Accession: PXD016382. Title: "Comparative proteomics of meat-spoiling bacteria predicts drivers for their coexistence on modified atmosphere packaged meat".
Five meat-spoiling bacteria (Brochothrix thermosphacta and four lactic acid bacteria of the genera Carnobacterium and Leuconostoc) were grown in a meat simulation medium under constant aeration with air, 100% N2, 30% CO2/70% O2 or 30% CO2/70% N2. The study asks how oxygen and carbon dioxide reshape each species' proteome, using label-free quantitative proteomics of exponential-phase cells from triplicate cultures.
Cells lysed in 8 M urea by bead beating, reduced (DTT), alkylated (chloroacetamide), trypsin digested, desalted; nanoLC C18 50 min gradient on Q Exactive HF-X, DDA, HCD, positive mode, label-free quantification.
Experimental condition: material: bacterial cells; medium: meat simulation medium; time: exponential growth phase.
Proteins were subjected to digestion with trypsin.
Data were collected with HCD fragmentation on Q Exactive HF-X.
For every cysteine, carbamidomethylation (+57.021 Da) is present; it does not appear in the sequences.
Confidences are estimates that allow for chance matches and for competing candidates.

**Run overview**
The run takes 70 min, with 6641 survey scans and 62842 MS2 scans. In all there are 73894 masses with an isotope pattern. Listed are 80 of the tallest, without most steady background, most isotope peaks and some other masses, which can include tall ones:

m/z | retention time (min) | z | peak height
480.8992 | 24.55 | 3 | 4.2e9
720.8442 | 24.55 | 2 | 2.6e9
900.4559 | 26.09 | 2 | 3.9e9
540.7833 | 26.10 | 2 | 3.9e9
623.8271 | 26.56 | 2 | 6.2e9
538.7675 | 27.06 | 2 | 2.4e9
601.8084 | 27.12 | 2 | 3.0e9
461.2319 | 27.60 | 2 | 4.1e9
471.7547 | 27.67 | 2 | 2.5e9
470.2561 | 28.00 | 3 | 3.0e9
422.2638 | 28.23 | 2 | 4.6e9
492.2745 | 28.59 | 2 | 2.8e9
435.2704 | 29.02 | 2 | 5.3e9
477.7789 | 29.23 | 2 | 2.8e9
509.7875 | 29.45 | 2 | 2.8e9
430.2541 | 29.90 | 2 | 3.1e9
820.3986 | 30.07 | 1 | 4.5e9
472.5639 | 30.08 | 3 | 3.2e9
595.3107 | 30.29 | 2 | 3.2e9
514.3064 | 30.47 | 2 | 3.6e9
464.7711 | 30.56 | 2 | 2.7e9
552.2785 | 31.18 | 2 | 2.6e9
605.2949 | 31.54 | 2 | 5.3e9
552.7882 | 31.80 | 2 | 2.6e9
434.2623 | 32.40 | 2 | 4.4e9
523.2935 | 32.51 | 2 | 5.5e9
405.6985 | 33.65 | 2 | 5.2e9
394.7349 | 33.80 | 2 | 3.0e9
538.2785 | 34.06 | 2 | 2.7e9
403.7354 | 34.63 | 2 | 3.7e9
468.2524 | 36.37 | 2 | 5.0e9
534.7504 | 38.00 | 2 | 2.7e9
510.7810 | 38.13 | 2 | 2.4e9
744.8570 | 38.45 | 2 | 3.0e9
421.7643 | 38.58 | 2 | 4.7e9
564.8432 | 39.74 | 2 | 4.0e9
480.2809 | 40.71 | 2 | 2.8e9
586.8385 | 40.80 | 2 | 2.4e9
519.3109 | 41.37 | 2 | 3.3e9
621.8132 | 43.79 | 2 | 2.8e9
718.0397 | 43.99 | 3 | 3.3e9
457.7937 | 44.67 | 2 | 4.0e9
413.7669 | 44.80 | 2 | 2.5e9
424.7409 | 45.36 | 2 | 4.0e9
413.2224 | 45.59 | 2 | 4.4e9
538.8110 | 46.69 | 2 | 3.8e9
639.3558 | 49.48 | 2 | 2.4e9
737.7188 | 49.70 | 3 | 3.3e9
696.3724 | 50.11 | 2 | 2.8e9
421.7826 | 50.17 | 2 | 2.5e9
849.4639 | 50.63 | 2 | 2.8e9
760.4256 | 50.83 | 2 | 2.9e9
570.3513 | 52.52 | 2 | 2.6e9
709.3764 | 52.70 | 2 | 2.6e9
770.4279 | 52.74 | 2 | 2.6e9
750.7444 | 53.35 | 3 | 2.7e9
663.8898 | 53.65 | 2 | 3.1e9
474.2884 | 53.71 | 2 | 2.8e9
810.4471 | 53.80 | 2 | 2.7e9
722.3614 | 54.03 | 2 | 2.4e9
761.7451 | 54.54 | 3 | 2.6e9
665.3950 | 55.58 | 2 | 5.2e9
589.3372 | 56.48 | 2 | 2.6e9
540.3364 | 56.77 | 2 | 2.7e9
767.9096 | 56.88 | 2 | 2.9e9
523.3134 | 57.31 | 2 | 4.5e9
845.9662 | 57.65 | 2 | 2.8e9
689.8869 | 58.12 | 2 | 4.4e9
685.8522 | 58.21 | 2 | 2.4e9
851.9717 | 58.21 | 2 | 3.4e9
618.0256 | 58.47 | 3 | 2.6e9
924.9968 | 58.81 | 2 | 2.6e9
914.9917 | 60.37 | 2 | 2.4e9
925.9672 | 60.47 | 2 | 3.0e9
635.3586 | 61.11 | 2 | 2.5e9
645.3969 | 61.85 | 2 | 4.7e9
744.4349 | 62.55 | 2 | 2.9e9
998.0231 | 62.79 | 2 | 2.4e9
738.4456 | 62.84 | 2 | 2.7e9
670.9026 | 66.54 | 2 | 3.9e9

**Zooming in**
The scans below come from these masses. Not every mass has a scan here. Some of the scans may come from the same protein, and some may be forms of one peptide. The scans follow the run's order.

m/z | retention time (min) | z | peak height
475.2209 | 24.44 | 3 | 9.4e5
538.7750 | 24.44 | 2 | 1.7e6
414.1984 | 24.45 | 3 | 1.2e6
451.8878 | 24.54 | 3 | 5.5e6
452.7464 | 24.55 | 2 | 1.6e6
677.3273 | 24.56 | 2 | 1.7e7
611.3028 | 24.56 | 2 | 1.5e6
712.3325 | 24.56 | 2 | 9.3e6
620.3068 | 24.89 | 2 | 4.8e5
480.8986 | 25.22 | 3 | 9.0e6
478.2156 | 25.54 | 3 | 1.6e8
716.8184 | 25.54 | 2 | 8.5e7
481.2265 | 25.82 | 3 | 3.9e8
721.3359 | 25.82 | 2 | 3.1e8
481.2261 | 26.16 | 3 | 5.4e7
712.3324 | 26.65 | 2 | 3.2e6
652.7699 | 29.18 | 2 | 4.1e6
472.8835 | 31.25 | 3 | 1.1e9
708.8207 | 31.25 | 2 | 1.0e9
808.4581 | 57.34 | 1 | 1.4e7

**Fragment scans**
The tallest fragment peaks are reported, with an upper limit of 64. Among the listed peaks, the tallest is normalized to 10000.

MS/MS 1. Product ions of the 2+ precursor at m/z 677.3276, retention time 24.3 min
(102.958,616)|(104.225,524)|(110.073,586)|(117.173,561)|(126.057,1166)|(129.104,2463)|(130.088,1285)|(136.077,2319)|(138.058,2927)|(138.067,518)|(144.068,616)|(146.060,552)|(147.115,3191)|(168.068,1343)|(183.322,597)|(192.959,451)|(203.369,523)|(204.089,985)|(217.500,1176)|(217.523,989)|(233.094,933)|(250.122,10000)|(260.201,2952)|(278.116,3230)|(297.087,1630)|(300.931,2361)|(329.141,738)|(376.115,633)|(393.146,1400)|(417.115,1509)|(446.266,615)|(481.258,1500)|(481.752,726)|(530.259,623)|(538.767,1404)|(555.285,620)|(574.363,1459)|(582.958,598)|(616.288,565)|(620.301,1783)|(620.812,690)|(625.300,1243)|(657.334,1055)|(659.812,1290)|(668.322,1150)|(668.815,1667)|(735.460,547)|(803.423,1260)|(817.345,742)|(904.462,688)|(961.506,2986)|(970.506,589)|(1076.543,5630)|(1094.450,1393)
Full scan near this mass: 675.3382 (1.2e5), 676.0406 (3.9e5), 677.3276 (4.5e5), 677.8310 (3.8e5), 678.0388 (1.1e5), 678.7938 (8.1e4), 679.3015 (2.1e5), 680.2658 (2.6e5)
Putative peptide: NYDGTNDKGEIK - secure, 99%
Protein: Extracellular electron transfer flavoprotein PplA (pplA, A0AAW9K6Z1)
Peak labels:
m/z 147.115: y1 +K
m/z 260.201: y2 +I
m/z 446.266: y4 +GE
m/z 574.363: y5 +K
m/z 803.423: y7 +ND
m/z 961.506: y9 +GT
m/z 481.258: y9++
m/z 1076.543: y10 +D
m/z 538.767: y10++
m/z 620.301: y11++ +Y
m/z 278.116: b2 +NY
m/z 393.146: b3 +D
m/z 1094.450: b10
m/z 129.104: y1-H2O
m/z 130.088: y1-NH3
m/z 530.259: y10-NH3++
m/z 376.115: b3-NH3
m/z 250.122: a2
m/z 668.322: parent-H2O++
m/z 668.815: parent-NH3++
m/z 136.077: Imm-Y

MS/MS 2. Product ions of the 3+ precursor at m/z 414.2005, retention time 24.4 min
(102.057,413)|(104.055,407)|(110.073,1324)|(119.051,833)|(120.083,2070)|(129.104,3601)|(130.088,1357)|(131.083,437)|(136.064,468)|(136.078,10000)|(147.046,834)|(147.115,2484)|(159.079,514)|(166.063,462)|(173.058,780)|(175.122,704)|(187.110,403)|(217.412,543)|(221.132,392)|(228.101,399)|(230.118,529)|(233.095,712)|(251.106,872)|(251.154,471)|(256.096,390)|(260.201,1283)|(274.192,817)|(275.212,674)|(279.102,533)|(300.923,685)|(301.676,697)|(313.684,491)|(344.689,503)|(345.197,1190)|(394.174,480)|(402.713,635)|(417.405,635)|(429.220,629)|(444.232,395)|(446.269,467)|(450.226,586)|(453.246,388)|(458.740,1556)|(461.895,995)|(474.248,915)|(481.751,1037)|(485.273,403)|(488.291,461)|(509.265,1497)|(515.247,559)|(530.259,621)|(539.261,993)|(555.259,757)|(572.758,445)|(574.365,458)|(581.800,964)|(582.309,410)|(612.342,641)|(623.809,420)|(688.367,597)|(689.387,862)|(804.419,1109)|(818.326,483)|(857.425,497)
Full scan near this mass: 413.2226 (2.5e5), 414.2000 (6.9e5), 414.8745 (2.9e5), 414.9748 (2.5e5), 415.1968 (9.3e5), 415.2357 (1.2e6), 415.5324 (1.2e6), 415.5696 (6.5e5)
Relative to scan 1, the neutral mass is about 113.06 Da lighter. Shared peaks include that scan's y1, y2, y4 and y5.
Putative peptide: YDGTN(deam)DKGEIK - favoured, 80% / YDGTN(deam)DKGELK - outside chance, 15%
Protein: Extracellular electron transfer flavoprotein PplA (pplA, A0AAW9K6Z1)
Peak labels under the best match:
m/z 147.115: y1 +K
m/z 260.201: y2 +I
m/z 446.269: y4 +GE
m/z 574.365: y5 +K
m/z 689.387: y6 +D
m/z 345.197: y6++
m/z 804.419: y7 +N(deam)
m/z 402.713: y7++
m/z 453.246: y8++ +T
m/z 481.751: y9++ +G
m/z 539.261: y10++ +D
m/z 279.102: b2 +YD
m/z 129.104: y1-H2O
m/z 130.088: y1-NH3
m/z 444.232: y8-H2O++
m/z 530.259: y10-H2O++
m/z 251.106: a2
m/z 131.083: int GT-CO
m/z 159.079: int GT
m/z 173.058: int DG
m/z 102.057: Imm-E
m/z 136.078: Imm-Y

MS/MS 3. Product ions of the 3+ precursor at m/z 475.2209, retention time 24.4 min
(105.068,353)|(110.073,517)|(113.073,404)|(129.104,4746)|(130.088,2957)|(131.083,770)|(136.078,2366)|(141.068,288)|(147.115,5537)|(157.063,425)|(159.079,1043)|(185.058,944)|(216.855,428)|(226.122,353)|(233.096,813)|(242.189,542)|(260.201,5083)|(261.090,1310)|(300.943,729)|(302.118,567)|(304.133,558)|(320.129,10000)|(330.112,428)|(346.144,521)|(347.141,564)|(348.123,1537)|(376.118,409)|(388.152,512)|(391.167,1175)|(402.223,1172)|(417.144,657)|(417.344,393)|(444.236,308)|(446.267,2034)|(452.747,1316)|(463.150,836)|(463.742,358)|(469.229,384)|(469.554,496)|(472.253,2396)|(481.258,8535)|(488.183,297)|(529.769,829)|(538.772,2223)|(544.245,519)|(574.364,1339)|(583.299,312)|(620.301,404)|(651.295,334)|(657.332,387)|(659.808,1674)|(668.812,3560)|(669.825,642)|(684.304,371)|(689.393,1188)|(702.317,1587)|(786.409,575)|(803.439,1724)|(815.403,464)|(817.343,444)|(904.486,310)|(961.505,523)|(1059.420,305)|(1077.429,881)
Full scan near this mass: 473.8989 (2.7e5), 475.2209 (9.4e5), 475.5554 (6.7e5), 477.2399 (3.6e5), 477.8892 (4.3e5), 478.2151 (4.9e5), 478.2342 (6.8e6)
Relative to scan 1, the neutral mass is about 70.00 Da heavier. Shared peaks include scan 1's y2, y4, y5, y7, y9, y9++, y10++ and y11++. Shifted by that mass: that scan's b2 to 348.123 (b3 here), b3 to 463.150 (b4 here).
Putative peptide: SN(-nh3)YDGTNDKGEIK - favoured, 75%
Protein: Extracellular electron transfer flavoprotein PplA (pplA, A0AAW9K6Z1), if the peptide is right
Peak labels:
m/z 147.115: y1 +K
m/z 260.201: y2 +I
m/z 446.267: y4 +GE
m/z 574.364: y5 +K
m/z 689.393: y6 +D
m/z 803.439: y7 +N
m/z 402.223: y7++
m/z 904.486: y8 +T
m/z 452.747: y8++
m/z 961.505: y9 +G
m/z 481.258: y9++
m/z 538.772: y10++ +D
m/z 620.301: y11++ +Y
m/z 668.812: y12++ +N(-nh3)
m/z 185.058: b2 +SN(-nh3)
m/z 348.123: b3 +Y
m/z 463.150: b4 +D
m/z 129.104: y1-H2O
m/z 130.088: y1-NH3
m/z 242.189: y2-H2O
m/z 786.409: y7-NH3
m/z 444.236: y8-NH3++
m/z 472.253: y9-H2O++
m/z 529.769: y10-H2O++
m/z 659.808: y12-H2O++
m/z 330.112: b3-H2O
m/z 157.063: a2
m/z 320.129: a3
m/z 131.083: int GT-CO
m/z 141.068: int GT-H2O
m/z 159.079: int GT
m/z 233.096: int N(-nh3)Y-CO
m/z 261.090: int N(-nh3)Y
m/z 376.118: int N(-nh3)YD
m/z 388.152: int DGTN
m/z 136.078: Imm-Y

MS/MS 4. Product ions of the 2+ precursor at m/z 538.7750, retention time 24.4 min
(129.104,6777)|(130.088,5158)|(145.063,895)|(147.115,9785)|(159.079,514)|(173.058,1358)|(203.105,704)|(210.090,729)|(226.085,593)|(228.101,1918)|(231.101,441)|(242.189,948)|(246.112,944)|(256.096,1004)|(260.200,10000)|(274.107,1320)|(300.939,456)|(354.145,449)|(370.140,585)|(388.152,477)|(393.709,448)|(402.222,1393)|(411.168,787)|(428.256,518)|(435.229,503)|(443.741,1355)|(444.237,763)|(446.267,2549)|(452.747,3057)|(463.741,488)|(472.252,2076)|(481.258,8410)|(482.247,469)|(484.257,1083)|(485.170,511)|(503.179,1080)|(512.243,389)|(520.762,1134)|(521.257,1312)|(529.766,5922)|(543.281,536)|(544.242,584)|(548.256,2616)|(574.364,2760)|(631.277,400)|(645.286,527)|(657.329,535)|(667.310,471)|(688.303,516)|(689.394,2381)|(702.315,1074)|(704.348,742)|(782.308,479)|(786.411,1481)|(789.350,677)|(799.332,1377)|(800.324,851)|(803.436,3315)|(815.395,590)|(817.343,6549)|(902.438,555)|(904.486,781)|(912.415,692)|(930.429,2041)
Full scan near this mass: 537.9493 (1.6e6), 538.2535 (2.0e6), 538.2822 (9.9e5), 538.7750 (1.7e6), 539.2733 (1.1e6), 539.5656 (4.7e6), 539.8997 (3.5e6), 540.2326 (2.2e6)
Against scan 1, this peptide measures about 277.11 Da lighter. The peaks in common include that scan's y1, y2, y4, y5, y7 and y9++. Moved by the same mass: scan 1's b10 to 817.343 (b8 here).
Putative peptide: DGTNDKGEIK - favoured, 80% / DGTNDKGELK - outside chance, 15%
Protein: Extracellular electron transfer flavoprotein PplA (pplA, A0AAW9K6Z1)
Peak labels under the best match:
m/z 147.115: y1 +K
m/z 260.200: y2 +I
m/z 446.267: y4 +GE
m/z 574.364: y5 +K
m/z 689.394: y6 +D
m/z 803.436: y7 +N
m/z 402.222: y7++
m/z 904.486: y8 +T
m/z 452.747: y8++
m/z 481.258: y9++ +G
m/z 173.058: b2 +DG
m/z 274.107: b3 +T
m/z 388.152: b4 +N
m/z 503.179: b5 +D
m/z 631.277: b6 +K
m/z 688.303: b7 +G
m/z 817.343: b8 +E
m/z 930.429: b9 +I
m/z 129.104: y1-H2O
m/z 130.088: y1-NH3
m/z 242.189: y2-H2O
m/z 428.256: y4-H2O
m/z 786.411: y7-NH3
m/z 393.709: y7-NH3++
m/z 443.741: y8-H2O++
m/z 444.237: y8-NH3++
m/z 472.252: y9-H2O++
m/z 256.096: b3-H2O
m/z 370.140: b4-H2O
m/z 485.170: b5-H2O
m/z 799.332: b8-H2O
m/z 800.324: b8-NH3
m/z 912.415: b9-H2O
m/z 145.063: a2
m/z 246.112: a3
m/z 789.350: a8
m/z 902.438: a9
m/z 529.766: parent-H2O++
m/z 159.079: int GT

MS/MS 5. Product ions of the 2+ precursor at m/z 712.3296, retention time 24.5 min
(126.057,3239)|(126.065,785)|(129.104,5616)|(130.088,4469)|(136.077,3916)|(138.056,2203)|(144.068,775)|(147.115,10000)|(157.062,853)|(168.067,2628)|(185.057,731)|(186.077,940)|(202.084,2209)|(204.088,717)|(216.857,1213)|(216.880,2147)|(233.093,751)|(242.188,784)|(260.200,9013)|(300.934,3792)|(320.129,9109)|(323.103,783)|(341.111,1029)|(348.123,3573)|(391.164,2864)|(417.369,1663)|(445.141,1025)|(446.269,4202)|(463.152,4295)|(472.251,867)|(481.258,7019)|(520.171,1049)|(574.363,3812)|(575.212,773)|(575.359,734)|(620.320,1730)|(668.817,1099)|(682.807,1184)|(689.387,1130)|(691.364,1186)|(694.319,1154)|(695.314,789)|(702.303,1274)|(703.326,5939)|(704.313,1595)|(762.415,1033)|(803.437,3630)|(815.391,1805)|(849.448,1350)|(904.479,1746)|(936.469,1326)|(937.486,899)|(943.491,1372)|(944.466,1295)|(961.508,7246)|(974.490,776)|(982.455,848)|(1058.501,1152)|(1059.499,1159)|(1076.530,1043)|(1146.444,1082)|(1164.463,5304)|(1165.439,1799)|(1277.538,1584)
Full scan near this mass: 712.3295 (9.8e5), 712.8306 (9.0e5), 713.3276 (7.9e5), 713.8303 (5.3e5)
Relative to scan 1, the neutral mass is about 70.00 Da heavier. The two peak together, so the shorter may have broken off the longer in the ion source. Shared peaks include that scan's y1, y2, y4, y5, y7, y9, y9++ and y10. Shifted by that mass: that scan's b2 to 348.123 (b3 here), b3 to 463.152 (b4 here), b10 to 1164.463 (b11 here).
Putative peptide: SN(-nh3)YDGTNDKGEIK - uncertain, 55%
Protein: Extracellular electron transfer flavoprotein PplA (pplA, A0AAW9K6Z1), if the peptide is right
Peak labels:
m/z 147.115: y1 +K
m/z 260.200: y2 +I
m/z 446.269: y4 +GE
m/z 574.363: y5 +K
m/z 689.387: y6 +D
m/z 803.437: y7 +N
m/z 904.479: y8 +T
m/z 961.508: y9 +G
m/z 481.258: y9++
m/z 1076.530: y10 +D
m/z 668.817: y12++ +N(-nh3)Y
m/z 185.057: b2 +SN(-nh3)
m/z 348.123: b3 +Y
m/z 463.152: b4 +D
m/z 520.171: b5 +G
m/z 1164.463: b11
m/z 1277.538: b12 +I
m/z 129.104: y1-H2O
m/z 130.088: y1-NH3
m/z 242.188: y2-H2O
m/z 943.491: y9-H2O
m/z 944.466: y9-NH3
m/z 472.251: y9-H2O++
m/z 1059.499: y10-NH3
m/z 445.141: b4-H2O
m/z 1146.444: b11-H2O
m/z 157.062: a2
m/z 320.129: a3
m/z 703.326: parent-H2O++
m/z 136.077: Imm-Y

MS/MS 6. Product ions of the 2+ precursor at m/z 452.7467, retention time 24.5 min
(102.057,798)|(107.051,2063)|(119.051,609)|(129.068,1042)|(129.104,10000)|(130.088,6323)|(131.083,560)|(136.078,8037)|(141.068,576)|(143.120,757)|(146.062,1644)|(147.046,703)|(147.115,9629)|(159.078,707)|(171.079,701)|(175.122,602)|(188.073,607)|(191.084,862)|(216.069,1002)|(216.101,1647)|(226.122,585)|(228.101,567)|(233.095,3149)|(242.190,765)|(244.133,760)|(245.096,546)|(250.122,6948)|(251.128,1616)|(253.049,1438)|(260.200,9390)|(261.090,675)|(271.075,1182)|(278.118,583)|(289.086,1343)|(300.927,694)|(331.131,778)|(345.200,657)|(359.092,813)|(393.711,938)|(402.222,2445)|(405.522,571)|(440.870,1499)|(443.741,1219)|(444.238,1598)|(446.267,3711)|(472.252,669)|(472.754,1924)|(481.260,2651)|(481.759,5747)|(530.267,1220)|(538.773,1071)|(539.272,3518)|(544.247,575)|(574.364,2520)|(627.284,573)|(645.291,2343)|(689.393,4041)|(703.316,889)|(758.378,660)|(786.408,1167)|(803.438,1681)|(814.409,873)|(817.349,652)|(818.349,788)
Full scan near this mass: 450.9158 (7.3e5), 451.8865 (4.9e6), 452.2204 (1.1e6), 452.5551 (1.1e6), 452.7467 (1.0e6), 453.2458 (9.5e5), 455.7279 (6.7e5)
Relative to scan 1, this peptide measures about 449.16 Da lighter. Recurring here: scan 1's y1, y2, y4, y5 and y7. Shifted by that mass: scan 1's b10 to 645.291 (b6 here).
Putative peptide: TNDKGEIK - favoured, 80% / TNDKGELK - outside chance, 15%
Protein: Extracellular electron transfer flavoprotein PplA (pplA, A0AAW9K6Z1)
Peak labels under the best match:
m/z 147.115: y1 +K
m/z 260.200: y2 +I
m/z 446.267: y4 +GE
m/z 574.364: y5 +K
m/z 689.393: y6 +D
m/z 345.200: y6++
m/z 803.438: y7 +N
m/z 402.222: y7++
m/z 216.101: b2 +TN
m/z 331.131: b3 +D
m/z 645.291: b6 +KGE
m/z 758.378: b7 +I
m/z 129.104: y1-H2O
m/z 130.088: y1-NH3
m/z 242.190: y2-H2O
m/z 786.408: y7-NH3
m/z 393.711: y7-NH3++
m/z 627.284: b6-H2O
m/z 443.741: parent-H2O++
m/z 102.057: Imm-E

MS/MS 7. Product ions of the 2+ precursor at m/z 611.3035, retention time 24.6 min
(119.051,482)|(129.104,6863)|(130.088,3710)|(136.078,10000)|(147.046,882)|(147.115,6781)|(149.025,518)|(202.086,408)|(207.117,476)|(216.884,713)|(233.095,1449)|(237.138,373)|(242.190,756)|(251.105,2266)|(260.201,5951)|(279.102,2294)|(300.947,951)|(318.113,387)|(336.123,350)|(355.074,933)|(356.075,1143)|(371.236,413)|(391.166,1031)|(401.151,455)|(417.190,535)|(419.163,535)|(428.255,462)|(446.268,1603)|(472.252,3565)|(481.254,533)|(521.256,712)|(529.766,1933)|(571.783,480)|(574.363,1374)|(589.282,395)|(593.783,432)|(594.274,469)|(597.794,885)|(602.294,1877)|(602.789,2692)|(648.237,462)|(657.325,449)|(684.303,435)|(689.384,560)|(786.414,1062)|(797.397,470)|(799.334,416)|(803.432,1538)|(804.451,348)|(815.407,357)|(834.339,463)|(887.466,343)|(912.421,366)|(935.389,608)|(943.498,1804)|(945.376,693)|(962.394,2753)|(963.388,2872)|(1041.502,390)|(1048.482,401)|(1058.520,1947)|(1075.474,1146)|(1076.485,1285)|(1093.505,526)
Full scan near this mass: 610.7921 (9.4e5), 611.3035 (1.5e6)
Compared with scan 1, this peptide measures about 132.05 Da lighter. Shared peaks include that scan's y1, y2, y4, y5 and y7. Shifted by that mass: that scan's b10 to 962.394 (b9 here).
Putative peptide: YDGT(-h2o)NDKGEIK - favoured, 75% / YDGT(-h2o)NDKGELK - outside chance, 15%
Protein: Extracellular electron transfer flavoprotein PplA (pplA, A0AAW9K6Z1)
Peak labels under the best match:
m/z 147.115: y1 +K
m/z 260.201: y2 +I
m/z 446.268: y4 +GE
m/z 574.363: y5 +K
m/z 689.384: y6 +D
m/z 803.432: y7 +N
m/z 943.498: y9 +GT(-h2o)
m/z 472.252: y9++
m/z 1058.520: y10 +D
m/z 529.766: y10++
m/z 279.102: b2 +YD
m/z 336.123: b3 +G
m/z 419.163: b4 +T(-h2o)
m/z 648.237: b6 +ND
m/z 962.394: b9 +KGE
m/z 1075.474: b10 +I
m/z 129.104: y1-H2O
m/z 130.088: y1-NH3
m/z 242.190: y2-H2O
m/z 371.236: y3-H2O
m/z 428.255: y4-H2O
m/z 786.414: y7-NH3
m/z 1041.502: y10-NH3
m/z 521.256: y10-NH3++
m/z 318.113: b3-H2O
m/z 401.151: b4-H2O
m/z 945.376: b9-NH3
m/z 251.105: a2
m/z 391.166: a4
m/z 602.294: parent-H2O++
m/z 602.789: parent-NH3++
m/z 136.078: Imm-Y
m/z 1076.485: b10 isotope

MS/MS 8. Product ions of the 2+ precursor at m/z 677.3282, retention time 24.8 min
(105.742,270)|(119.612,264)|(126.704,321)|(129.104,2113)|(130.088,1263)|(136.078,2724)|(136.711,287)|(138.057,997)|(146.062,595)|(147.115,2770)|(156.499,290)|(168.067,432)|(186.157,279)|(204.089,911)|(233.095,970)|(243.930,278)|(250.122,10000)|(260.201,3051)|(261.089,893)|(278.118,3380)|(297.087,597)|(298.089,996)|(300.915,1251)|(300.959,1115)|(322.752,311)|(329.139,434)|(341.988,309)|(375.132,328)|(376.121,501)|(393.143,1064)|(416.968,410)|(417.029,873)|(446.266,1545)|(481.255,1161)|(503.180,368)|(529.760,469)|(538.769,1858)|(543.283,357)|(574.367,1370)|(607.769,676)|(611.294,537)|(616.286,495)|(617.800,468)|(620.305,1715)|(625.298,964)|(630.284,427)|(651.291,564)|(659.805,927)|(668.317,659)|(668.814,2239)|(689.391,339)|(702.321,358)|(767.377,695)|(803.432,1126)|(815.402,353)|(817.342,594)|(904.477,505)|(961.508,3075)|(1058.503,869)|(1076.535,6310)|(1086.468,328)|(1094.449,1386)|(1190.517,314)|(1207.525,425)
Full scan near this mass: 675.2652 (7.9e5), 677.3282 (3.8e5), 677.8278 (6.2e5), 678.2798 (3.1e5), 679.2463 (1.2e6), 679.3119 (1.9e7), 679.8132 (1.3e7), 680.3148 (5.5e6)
The same precursor as scan 1 and at about the same time. Shared peaks include that scan's y4, y5, y7, y9, y9++, y10, y10++ and y11++.
Putative peptide: NYDGTNDKGEIK - secure, 99%
Protein: Extracellular electron transfer flavoprotein PplA (pplA, A0AAW9K6Z1)
Peak labels:
m/z 147.115: y1 +K
m/z 260.201: y2 +I
m/z 446.266: y4 +GE
m/z 574.367: y5 +K
m/z 689.391: y6 +D
m/z 803.432: y7 +N
m/z 904.477: y8 +T
m/z 961.508: y9 +G
m/z 481.255: y9++
m/z 1076.535: y10 +D
m/z 538.769: y10++
m/z 620.305: y11++ +Y
m/z 278.118: b2 +NY
m/z 393.143: b3 +D
m/z 1094.449: b10
m/z 1207.525: b11 +I
m/z 129.104: y1-H2O
m/z 130.088: y1-NH3
m/z 1058.503: y10-H2O
m/z 529.760: y10-H2O++
m/z 611.294: y11-H2O++
m/z 261.089: b2-NH3
m/z 375.132: b3-H2O
m/z 376.121: b3-NH3
m/z 1190.517: b11-NH3
m/z 250.122: a2
m/z 668.317: parent-H2O++
m/z 668.814: parent-NH3++
m/z 136.078: Imm-Y

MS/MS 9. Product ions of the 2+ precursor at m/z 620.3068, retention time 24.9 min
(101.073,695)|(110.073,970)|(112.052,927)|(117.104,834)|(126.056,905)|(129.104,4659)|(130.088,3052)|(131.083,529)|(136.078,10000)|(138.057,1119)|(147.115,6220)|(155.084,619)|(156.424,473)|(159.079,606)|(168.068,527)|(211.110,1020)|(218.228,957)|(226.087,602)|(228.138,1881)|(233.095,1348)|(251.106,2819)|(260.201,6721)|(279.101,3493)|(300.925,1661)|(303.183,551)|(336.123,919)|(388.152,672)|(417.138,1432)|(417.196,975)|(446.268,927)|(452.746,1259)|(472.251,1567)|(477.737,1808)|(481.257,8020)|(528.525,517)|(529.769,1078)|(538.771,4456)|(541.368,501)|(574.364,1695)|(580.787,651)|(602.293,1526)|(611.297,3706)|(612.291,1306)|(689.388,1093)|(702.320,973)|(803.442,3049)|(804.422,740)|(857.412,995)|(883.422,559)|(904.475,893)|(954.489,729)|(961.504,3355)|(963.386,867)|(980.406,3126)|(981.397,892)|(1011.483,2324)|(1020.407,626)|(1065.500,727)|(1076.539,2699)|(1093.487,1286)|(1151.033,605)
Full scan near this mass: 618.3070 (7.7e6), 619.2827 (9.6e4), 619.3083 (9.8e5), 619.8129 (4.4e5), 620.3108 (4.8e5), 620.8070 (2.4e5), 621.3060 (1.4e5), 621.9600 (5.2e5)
Compared with scan 1, this peptide measures about 114.04 Da lighter. Recurring here: scan 1's y2, y4, y5, y7, y9, y9++, y10 and y10++. Moved by the same mass: scan 1's b3 to 279.101 (b2 here), b10 to 980.406 (b9 here).
Putative peptide: YDGTNDKGEIK - probable, 95%
Protein: Extracellular electron transfer flavoprotein PplA (pplA, A0AAW9K6Z1)
Peak labels:
m/z 147.115: y1 +K
m/z 260.201: y2 +I
m/z 446.268: y4 +GE
m/z 574.364: y5 +K
m/z 689.388: y6 +D
m/z 803.442: y7 +N
m/z 904.475: y8 +T
m/z 452.746: y8++
m/z 961.504: y9 +G
m/z 481.257: y9++
m/z 1076.539: y10 +D
m/z 538.771: y10++
m/z 279.101: b2 +YD
m/z 336.123: b3 +G
m/z 980.406: b9
m/z 1093.487: b10 +I
m/z 129.104: y1-H2O
m/z 130.088: y1-NH3
m/z 472.251: y9-H2O++
m/z 529.769: y10-H2O++
m/z 963.386: b9-NH3
m/z 251.106: a2
m/z 1065.500: a10
m/z 611.297: parent-H2O++
m/z 131.083: int GT-CO
m/z 159.079: int GT
m/z 388.152: int DGTN
m/z 136.078: Imm-Y

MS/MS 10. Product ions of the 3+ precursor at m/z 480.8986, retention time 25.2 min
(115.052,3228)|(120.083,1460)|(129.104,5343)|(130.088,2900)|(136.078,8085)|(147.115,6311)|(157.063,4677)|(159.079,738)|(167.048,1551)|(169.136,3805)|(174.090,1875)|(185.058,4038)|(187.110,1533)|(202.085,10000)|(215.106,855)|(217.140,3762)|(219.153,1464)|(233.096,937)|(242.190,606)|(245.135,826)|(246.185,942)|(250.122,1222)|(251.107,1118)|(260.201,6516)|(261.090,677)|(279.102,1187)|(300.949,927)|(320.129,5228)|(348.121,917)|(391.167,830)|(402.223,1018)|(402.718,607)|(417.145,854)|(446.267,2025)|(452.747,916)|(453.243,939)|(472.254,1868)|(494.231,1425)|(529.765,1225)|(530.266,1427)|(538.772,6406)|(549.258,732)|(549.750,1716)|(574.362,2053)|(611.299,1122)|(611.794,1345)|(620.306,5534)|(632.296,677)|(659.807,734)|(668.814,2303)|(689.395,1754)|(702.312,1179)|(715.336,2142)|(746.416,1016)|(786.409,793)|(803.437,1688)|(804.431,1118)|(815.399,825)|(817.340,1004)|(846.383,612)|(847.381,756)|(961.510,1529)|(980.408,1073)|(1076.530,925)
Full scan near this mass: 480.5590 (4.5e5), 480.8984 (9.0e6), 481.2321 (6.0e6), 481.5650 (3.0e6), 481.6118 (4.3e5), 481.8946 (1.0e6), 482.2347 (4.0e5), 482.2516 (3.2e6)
Against scan 8, the neutral mass is about 87.03 Da heavier. Recurring here: scan 8's y4, y5, y6, y7, y9, y10, y10++ and y11++.
Putative peptide: SNYDGTNDKGEIK - secure, 99%
Protein: Extracellular electron transfer flavoprotein PplA (pplA, A0AAW9K6Z1)
Peak labels:
m/z 147.115: y1 +K
m/z 260.201: y2 +I
m/z 446.267: y4 +GE
m/z 574.362: y5 +K
m/z 689.395: y6 +D
m/z 803.437: y7 +N
m/z 402.223: y7++
m/z 452.747: y8++ +T
m/z 961.510: y9 +G
m/z 1076.530: y10 +D
m/z 538.772: y10++
m/z 620.306: y11++ +Y
m/z 202.085: b2 +SN
m/z 129.104: y1-H2O
m/z 130.088: y1-NH3
m/z 242.190: y2-H2O
m/z 786.409: y7-NH3
m/z 472.254: y9-H2O++
m/z 529.765: y10-H2O++
m/z 611.299: y11-H2O++
m/z 611.794: y11-NH3++
m/z 668.814: y12-NH3++
m/z 185.058: b2-NH3
m/z 348.121: b3-NH3
m/z 174.090: a2
m/z 159.079: int GT
m/z 251.107: int YD-CO
m/z 279.102: int YD
m/z 136.078: Imm-Y
m/z 530.266: y10-H2O++ isotope

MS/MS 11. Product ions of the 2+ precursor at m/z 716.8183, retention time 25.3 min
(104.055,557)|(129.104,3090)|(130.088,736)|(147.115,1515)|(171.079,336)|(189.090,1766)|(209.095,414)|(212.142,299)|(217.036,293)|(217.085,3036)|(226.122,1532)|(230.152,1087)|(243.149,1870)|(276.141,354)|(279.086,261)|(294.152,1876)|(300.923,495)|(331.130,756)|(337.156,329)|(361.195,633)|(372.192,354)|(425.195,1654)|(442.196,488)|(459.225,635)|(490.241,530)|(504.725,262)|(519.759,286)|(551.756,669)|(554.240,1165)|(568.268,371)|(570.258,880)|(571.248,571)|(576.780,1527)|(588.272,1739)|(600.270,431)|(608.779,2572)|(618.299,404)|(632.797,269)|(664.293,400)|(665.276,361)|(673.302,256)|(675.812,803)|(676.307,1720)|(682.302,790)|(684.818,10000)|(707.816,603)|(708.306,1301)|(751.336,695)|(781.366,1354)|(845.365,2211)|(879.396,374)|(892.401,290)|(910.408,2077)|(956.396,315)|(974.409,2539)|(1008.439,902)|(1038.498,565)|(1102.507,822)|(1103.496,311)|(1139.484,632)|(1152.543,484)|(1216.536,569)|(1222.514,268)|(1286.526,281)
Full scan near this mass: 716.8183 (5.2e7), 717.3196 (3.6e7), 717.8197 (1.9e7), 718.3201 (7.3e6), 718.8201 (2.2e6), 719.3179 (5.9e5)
Putative peptide: SENKEYQEMM(ox)K - secure, 99%
Protein: Extracellular electron transfer flavoprotein PplA (pplA, A0AAW9K6Z1)
Peak labels:
m/z 147.115: y1 +K
m/z 294.152: y2 +M(ox)
m/z 425.195: y3 +M
m/z 554.240: y4 +E
m/z 682.302: y5 +Q
m/z 845.365: y6 +Y
m/z 974.409: y7 +E
m/z 1102.507: y8 +K
m/z 551.756: y8++
m/z 608.779: y9++ +N
m/z 673.302: y10++ +E
m/z 217.085: b2 +SE
m/z 331.130: b3 +N
m/z 459.225: b4 +K
m/z 588.272: b5 +E
m/z 751.336: b6 +Y
m/z 879.396: b7 +Q
m/z 1008.439: b8 +E
m/z 504.725: b8++
m/z 1139.484: b9 +M
m/z 1286.526: b10 +M(ox)
m/z 129.104: y1-H2O
m/z 130.088: y1-NH3
m/z 230.152: y2-CH4SO
m/z 276.141: y2-H2O
m/z 361.195: y3-CH4SO
m/z 490.241: y4-CH4SO
m/z 618.299: y5-CH4SO
m/z 665.276: y5-NH3
m/z 781.366: y6-CH4SO
m/z 910.408: y7-CH4SO
m/z 956.396: y7-H2O
m/z 519.759: y8-CH4SO++
m/z 576.780: y9-CH4SO++
m/z 600.270: y9-NH3++
m/z 664.293: y10-H2O++
m/z 442.196: b4-NH3
m/z 570.258: b5-H2O
m/z 571.248: b5-NH3
m/z 1222.514: b10-CH4SO
m/z 189.090: a2
m/z 684.818: parent-CH4SO++
m/z 707.816: parent-H2O++
m/z 708.306: parent-NH3++
m/z 243.149: int NK
m/z 279.086: int MM(ox)
m/z 372.192: int ENK
m/z 104.055: Imm-M

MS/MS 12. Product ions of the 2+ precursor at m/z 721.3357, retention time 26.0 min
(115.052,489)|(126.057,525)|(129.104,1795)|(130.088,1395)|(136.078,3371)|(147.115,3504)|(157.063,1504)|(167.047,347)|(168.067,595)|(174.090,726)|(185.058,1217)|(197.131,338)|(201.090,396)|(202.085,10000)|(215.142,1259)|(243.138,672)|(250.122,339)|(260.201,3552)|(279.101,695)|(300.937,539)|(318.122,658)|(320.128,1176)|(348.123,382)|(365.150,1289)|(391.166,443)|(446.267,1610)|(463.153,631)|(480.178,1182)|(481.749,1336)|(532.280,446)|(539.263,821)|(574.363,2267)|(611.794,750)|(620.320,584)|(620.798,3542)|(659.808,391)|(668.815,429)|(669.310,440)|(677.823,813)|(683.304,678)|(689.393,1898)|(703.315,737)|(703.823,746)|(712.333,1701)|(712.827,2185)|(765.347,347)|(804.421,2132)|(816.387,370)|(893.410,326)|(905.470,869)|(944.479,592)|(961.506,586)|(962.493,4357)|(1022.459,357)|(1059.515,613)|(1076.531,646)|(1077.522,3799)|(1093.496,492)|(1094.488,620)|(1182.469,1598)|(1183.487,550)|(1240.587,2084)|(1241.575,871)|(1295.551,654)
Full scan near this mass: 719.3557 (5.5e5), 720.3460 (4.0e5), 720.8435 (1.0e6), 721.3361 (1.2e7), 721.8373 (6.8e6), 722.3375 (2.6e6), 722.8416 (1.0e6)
Relative to scan 10, this peptide measures about 0.98 Da heavier. Recurring here: scan 10's b2, y1, y2, y4, y5 and y6. Shifted by that mass, divided by the ion's charge: that scan's y7 to 804.421, y9 to 962.493, y10 to 1077.522, y10++ to 539.263, y11++ to 620.798.
Putative peptide: SNYDGTN(deam)DKGEIK - secure, 99%
Protein: Extracellular electron transfer flavoprotein PplA (pplA, A0AAW9K6Z1)
Peak labels:
m/z 147.115: y1 +K
m/z 260.201: y2 +I
m/z 446.267: y4 +GE
m/z 574.363: y5 +K
m/z 689.393: y6 +D
m/z 804.421: y7 +N(deam)
m/z 905.470: y8 +T
m/z 962.493: y9 +G
m/z 481.749: y9++
m/z 1077.522: y10 +D
m/z 539.263: y10++
m/z 1240.587: y11 +Y
m/z 620.798: y11++
m/z 677.823: y12++ +N
m/z 202.085: b2 +SN
m/z 365.150: b3 +Y
m/z 480.178: b4 +D
m/z 1182.469: b11
m/z 1295.551: b12 +I
m/z 129.104: y1-H2O
m/z 130.088: y1-NH3
m/z 944.479: y9-H2O
m/z 1059.515: y10-H2O
m/z 611.794: y11-H2O++
m/z 668.815: y12-H2O++
m/z 669.310: y12-NH3++
m/z 185.058: b2-NH3
m/z 348.123: b3-NH3
m/z 463.153: b4-NH3
m/z 174.090: a2
m/z 712.333: parent-H2O++
m/z 712.827: parent-NH3++
m/z 215.142: int EI-CO
m/z 243.138: int EI
m/z 279.101: int YD
m/z 136.078: Imm-Y

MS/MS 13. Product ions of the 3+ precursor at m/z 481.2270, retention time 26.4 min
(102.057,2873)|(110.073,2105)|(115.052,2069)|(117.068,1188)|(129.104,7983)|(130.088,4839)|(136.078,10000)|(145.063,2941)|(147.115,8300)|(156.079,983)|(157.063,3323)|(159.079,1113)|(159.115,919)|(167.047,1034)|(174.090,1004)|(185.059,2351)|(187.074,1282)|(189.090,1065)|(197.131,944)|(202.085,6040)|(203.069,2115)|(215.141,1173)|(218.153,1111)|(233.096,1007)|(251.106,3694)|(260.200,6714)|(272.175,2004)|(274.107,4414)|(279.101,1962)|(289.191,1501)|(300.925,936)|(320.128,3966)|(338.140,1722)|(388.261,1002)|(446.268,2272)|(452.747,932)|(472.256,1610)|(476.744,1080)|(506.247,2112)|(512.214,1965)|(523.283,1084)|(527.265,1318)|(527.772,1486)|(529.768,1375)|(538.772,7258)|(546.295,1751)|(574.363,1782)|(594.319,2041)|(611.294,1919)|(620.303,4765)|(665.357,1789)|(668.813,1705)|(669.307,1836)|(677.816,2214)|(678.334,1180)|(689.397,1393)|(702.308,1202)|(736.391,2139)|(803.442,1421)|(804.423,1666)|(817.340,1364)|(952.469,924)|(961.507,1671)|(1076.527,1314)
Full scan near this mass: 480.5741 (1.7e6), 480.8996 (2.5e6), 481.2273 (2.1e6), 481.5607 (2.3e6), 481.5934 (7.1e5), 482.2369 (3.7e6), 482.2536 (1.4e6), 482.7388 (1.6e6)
The same neutral mass as scan 12, at another charge and at about the same time. A modification may sit on another residue here, which would move the fragments between the two sites. The peaks in common include that scan's y1, y2, y4, y5, y6 and y12++.
Putative peptide: SN(deam)YDGTNDKGEIK - probable, 95%
Protein: Extracellular electron transfer flavoprotein PplA (pplA, A0AAW9K6Z1)
Peak labels:
m/z 147.115: y1 +K
m/z 260.200: y2 +I
m/z 446.268: y4 +GE
m/z 574.363: y5 +K
m/z 689.397: y6 +D
m/z 803.442: y7 +N
m/z 452.747: y8++ +T
m/z 961.507: y9 +G
m/z 1076.527: y10 +D
m/z 538.772: y10++
m/z 620.303: y11++ +Y
m/z 677.816: y12++ +N(deam)
m/z 203.069: b2 +SN(deam)
m/z 129.104: y1-H2O
m/z 130.088: y1-NH3
m/z 472.256: y9-H2O++
m/z 529.768: y10-H2O++
m/z 611.294: y11-H2O++
m/z 668.813: y12-H2O++
m/z 669.307: y12-NH3++
m/z 185.059: b2-H2O
m/z 338.140: a3
m/z 159.079: int GT
m/z 187.074: int GE
m/z 251.106: int N(deam)Y-CO
m/z 274.107: int DGT
m/z 279.101: int N(deam)Y
m/z 102.057: Imm-E
m/z 136.078: Imm-Y

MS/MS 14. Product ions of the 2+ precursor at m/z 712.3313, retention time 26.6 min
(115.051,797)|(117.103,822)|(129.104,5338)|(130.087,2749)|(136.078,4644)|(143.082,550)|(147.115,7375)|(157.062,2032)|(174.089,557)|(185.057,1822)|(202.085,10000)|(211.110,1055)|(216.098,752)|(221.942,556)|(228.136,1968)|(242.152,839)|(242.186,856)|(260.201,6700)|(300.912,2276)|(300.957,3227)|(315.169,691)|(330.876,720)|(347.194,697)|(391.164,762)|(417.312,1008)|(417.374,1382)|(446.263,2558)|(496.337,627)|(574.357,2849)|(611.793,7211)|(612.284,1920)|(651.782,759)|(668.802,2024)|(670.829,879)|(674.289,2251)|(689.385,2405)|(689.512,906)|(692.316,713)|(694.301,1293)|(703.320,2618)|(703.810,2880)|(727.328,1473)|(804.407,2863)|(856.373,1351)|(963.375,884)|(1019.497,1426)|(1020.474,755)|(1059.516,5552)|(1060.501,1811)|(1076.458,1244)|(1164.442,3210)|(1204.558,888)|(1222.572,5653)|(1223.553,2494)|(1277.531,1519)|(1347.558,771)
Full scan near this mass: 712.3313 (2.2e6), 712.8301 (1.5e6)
Compared with scan 10, the neutral mass is about 17.03 Da lighter. Recurring here: scan 10's b2, y1, y2, y4, y5 and y6. Moved by the same mass, divided by the ion's charge: scan 10's y10 to 1059.516, y11++ to 611.793.
Putative peptide: SNYDGTN(-nh3)DKGEIK - favoured, 70%
Protein: Extracellular electron transfer flavoprotein PplA (pplA, A0AAW9K6Z1), if the peptide is right
Peak labels:
m/z 147.115: y1 +K
m/z 260.201: y2 +I
m/z 446.263: y4 +GE
m/z 574.357: y5 +K
m/z 689.385: y6 +D
m/z 1059.516: y10
m/z 1222.572: y11 +Y
m/z 611.793: y11++
m/z 668.802: y12++ +N
m/z 202.085: b2 +SN
m/z 1164.442: b11
m/z 1277.531: b12 +I
m/z 129.104: y1-H2O
m/z 130.087: y1-NH3
m/z 242.186: y2-H2O
m/z 1204.558: y11-H2O
m/z 185.057: b2-NH3
m/z 174.089: a2
m/z 703.320: parent-H2O++
m/z 703.810: parent-NH3++
m/z 315.169: int KGE
m/z 136.078: Imm-Y

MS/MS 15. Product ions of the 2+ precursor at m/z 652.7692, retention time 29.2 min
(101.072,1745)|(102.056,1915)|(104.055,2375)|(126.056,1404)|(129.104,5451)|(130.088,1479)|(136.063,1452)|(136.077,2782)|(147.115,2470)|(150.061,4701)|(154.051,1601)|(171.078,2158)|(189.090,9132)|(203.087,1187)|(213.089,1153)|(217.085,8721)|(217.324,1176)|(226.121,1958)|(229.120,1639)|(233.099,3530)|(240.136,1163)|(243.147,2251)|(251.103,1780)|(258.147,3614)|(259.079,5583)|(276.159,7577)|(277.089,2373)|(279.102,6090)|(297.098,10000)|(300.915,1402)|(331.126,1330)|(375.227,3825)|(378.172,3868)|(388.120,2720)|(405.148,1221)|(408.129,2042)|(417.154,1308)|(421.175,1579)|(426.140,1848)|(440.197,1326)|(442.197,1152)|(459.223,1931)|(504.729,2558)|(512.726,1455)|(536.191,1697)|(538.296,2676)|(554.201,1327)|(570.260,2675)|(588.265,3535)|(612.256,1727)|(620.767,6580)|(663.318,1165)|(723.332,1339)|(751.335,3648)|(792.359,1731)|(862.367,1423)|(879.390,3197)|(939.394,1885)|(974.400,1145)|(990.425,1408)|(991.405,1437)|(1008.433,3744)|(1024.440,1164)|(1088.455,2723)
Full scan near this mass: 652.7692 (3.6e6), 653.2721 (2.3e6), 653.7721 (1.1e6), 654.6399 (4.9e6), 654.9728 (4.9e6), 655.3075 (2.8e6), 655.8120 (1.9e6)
Against scan 11, this peptide measures about 128.10 Da lighter. Shared peaks include that scan's b2, b3, b4, b5, b6, b7, b8 and b8++. Moved by the same mass: scan 11's y3 to 297.098 (y2 here), y4 to 426.140 (y3 here), y5 to 554.201 (y4 here), y8 to 974.400 (y7 here).
Putative peptide: SENKEYQEM(ox)M - secure, 98%
Protein: Extracellular electron transfer flavoprotein PplA (pplA, A0AAW9K6Z1)
Peak labels:
m/z 150.061: y1 +M
m/z 297.098: y2 +M(ox)
m/z 426.140: y3 +E
m/z 554.201: y4 +Q
m/z 974.400: y7 +KEY
m/z 1088.455: y8 +N
m/z 217.085: b2 +SE
m/z 331.126: b3 +N
m/z 459.223: b4 +K
m/z 588.265: b5 +E
m/z 751.335: b6 +Y
m/z 879.390: b7 +Q
m/z 440.197: b7++
m/z 1008.433: b8 +E
m/z 504.729: b8++
m/z 233.099: y2-CH4SO
m/z 408.129: y3-H2O
m/z 536.191: y4-H2O
m/z 442.197: b4-NH3
m/z 570.260: b5-H2O
m/z 862.367: b7-NH3
m/z 990.425: b8-H2O
m/z 991.405: b8-NH3
m/z 189.090: a2
m/z 723.332: a6
m/z 620.767: parent-CH4SO++
m/z 240.136: int KE-H2O
m/z 243.147: int NK
m/z 258.147: int KE
m/z 259.079: int EM(ox)-H2O
m/z 277.089: int EM(ox)
m/z 405.148: int QEM(ox)
m/z 421.175: int EYQ
m/z 101.072: Imm-Q
m/z 102.056: Imm-E
m/z 104.055: Imm-M
m/z 136.077: Imm-Y

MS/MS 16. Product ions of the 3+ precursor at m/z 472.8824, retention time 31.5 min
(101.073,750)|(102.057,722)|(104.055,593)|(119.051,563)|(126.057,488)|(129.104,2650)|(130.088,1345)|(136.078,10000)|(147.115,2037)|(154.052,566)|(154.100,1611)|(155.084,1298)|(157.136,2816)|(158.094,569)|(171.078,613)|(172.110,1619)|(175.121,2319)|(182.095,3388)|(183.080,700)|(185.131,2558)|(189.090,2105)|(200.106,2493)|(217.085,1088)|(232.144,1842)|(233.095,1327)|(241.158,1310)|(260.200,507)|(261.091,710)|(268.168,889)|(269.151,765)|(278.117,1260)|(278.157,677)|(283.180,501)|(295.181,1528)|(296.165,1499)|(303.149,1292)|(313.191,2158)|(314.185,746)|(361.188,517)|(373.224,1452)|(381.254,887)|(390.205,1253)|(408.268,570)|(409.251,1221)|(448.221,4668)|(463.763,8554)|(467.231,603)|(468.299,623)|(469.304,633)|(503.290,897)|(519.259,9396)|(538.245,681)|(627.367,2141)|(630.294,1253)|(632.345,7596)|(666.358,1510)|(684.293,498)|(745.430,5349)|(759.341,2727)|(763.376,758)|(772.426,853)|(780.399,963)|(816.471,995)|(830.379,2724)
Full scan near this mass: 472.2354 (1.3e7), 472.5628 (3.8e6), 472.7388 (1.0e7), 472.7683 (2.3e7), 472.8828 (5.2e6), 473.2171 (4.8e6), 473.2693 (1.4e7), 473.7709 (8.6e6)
Compared with scan 11, this peptide measures about 16.00 Da lighter. Recurring here: scan 11's b2 and y1. Shifted by that mass: scan 11's y2 to 278.157, y4 to 538.245.
Putative peptide: SENKEYQEMMK - probable, 90%
Protein: Extracellular electron transfer flavoprotein PplA (pplA, A0AAW9K6Z1)
Peak labels:
m/z 147.115: y1 +K
m/z 278.157: y2 +M
m/z 538.245: y4 +EM
m/z 217.085: b2 +SE
m/z 130.088: y1-NH3
m/z 189.090: a2
m/z 102.057: Imm-E
m/z 104.055: Imm-M
m/z 136.078: Imm-Y

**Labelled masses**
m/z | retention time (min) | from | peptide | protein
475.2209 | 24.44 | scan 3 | SN(-nh3)YDGTNDKGEIK (uncertain) | pplA, if the peptide is right
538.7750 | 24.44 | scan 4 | DGTNDKGEIK (I or L uncertain) | pplA
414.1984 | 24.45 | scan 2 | YDGTN(deam)DKGEIK (I or L uncertain) | pplA
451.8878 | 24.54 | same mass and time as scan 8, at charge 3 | NYDGTNDKGEIK | pplA
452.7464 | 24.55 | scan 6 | TNDKGEIK (I or L uncertain) | pplA
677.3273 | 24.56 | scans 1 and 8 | NYDGTNDKGEIK | pplA
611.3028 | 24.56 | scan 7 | YDGT(-h2o)NDKGEIK (I or L uncertain) | pplA
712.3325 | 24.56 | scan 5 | SN(-nh3)YDGTNDKGEIK (uncertain) | pplA, if the peptide is right
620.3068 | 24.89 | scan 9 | YDGTNDKGEIK | pplA
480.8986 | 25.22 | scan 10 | SNYDGTNDKGEIK | pplA
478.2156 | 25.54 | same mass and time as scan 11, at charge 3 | SENKEYQEMM(ox)K | pplA
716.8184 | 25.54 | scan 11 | SENKEYQEMM(ox)K | pplA
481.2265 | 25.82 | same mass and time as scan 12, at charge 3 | SNYDGTN(deam)DKGEIK | pplA
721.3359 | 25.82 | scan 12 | SNYDGTN(deam)DKGEIK | pplA
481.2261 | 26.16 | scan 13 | SN(deam)YDGTNDKGEIK | pplA
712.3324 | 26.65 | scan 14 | SNYDGTN(-nh3)DKGEIK (uncertain) | pplA, if the peptide is right
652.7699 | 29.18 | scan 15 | SENKEYQEM(ox)M | pplA
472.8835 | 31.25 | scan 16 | SENKEYQEMMK | pplA
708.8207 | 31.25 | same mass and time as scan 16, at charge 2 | SENKEYQEMMK | pplA
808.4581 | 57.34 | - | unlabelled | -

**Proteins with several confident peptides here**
- Scans 1, 2, 4, 6, 7, 8, 9, 10, 11, 12, 13, 15 and 16: 7 peptides of Extracellular electron transfer flavoprotein PplA (pplA, A0AAW9K6Z1). These scans cover residues 219-242 of its 312 residues. Scans 3, 5 and 14 may belong here too.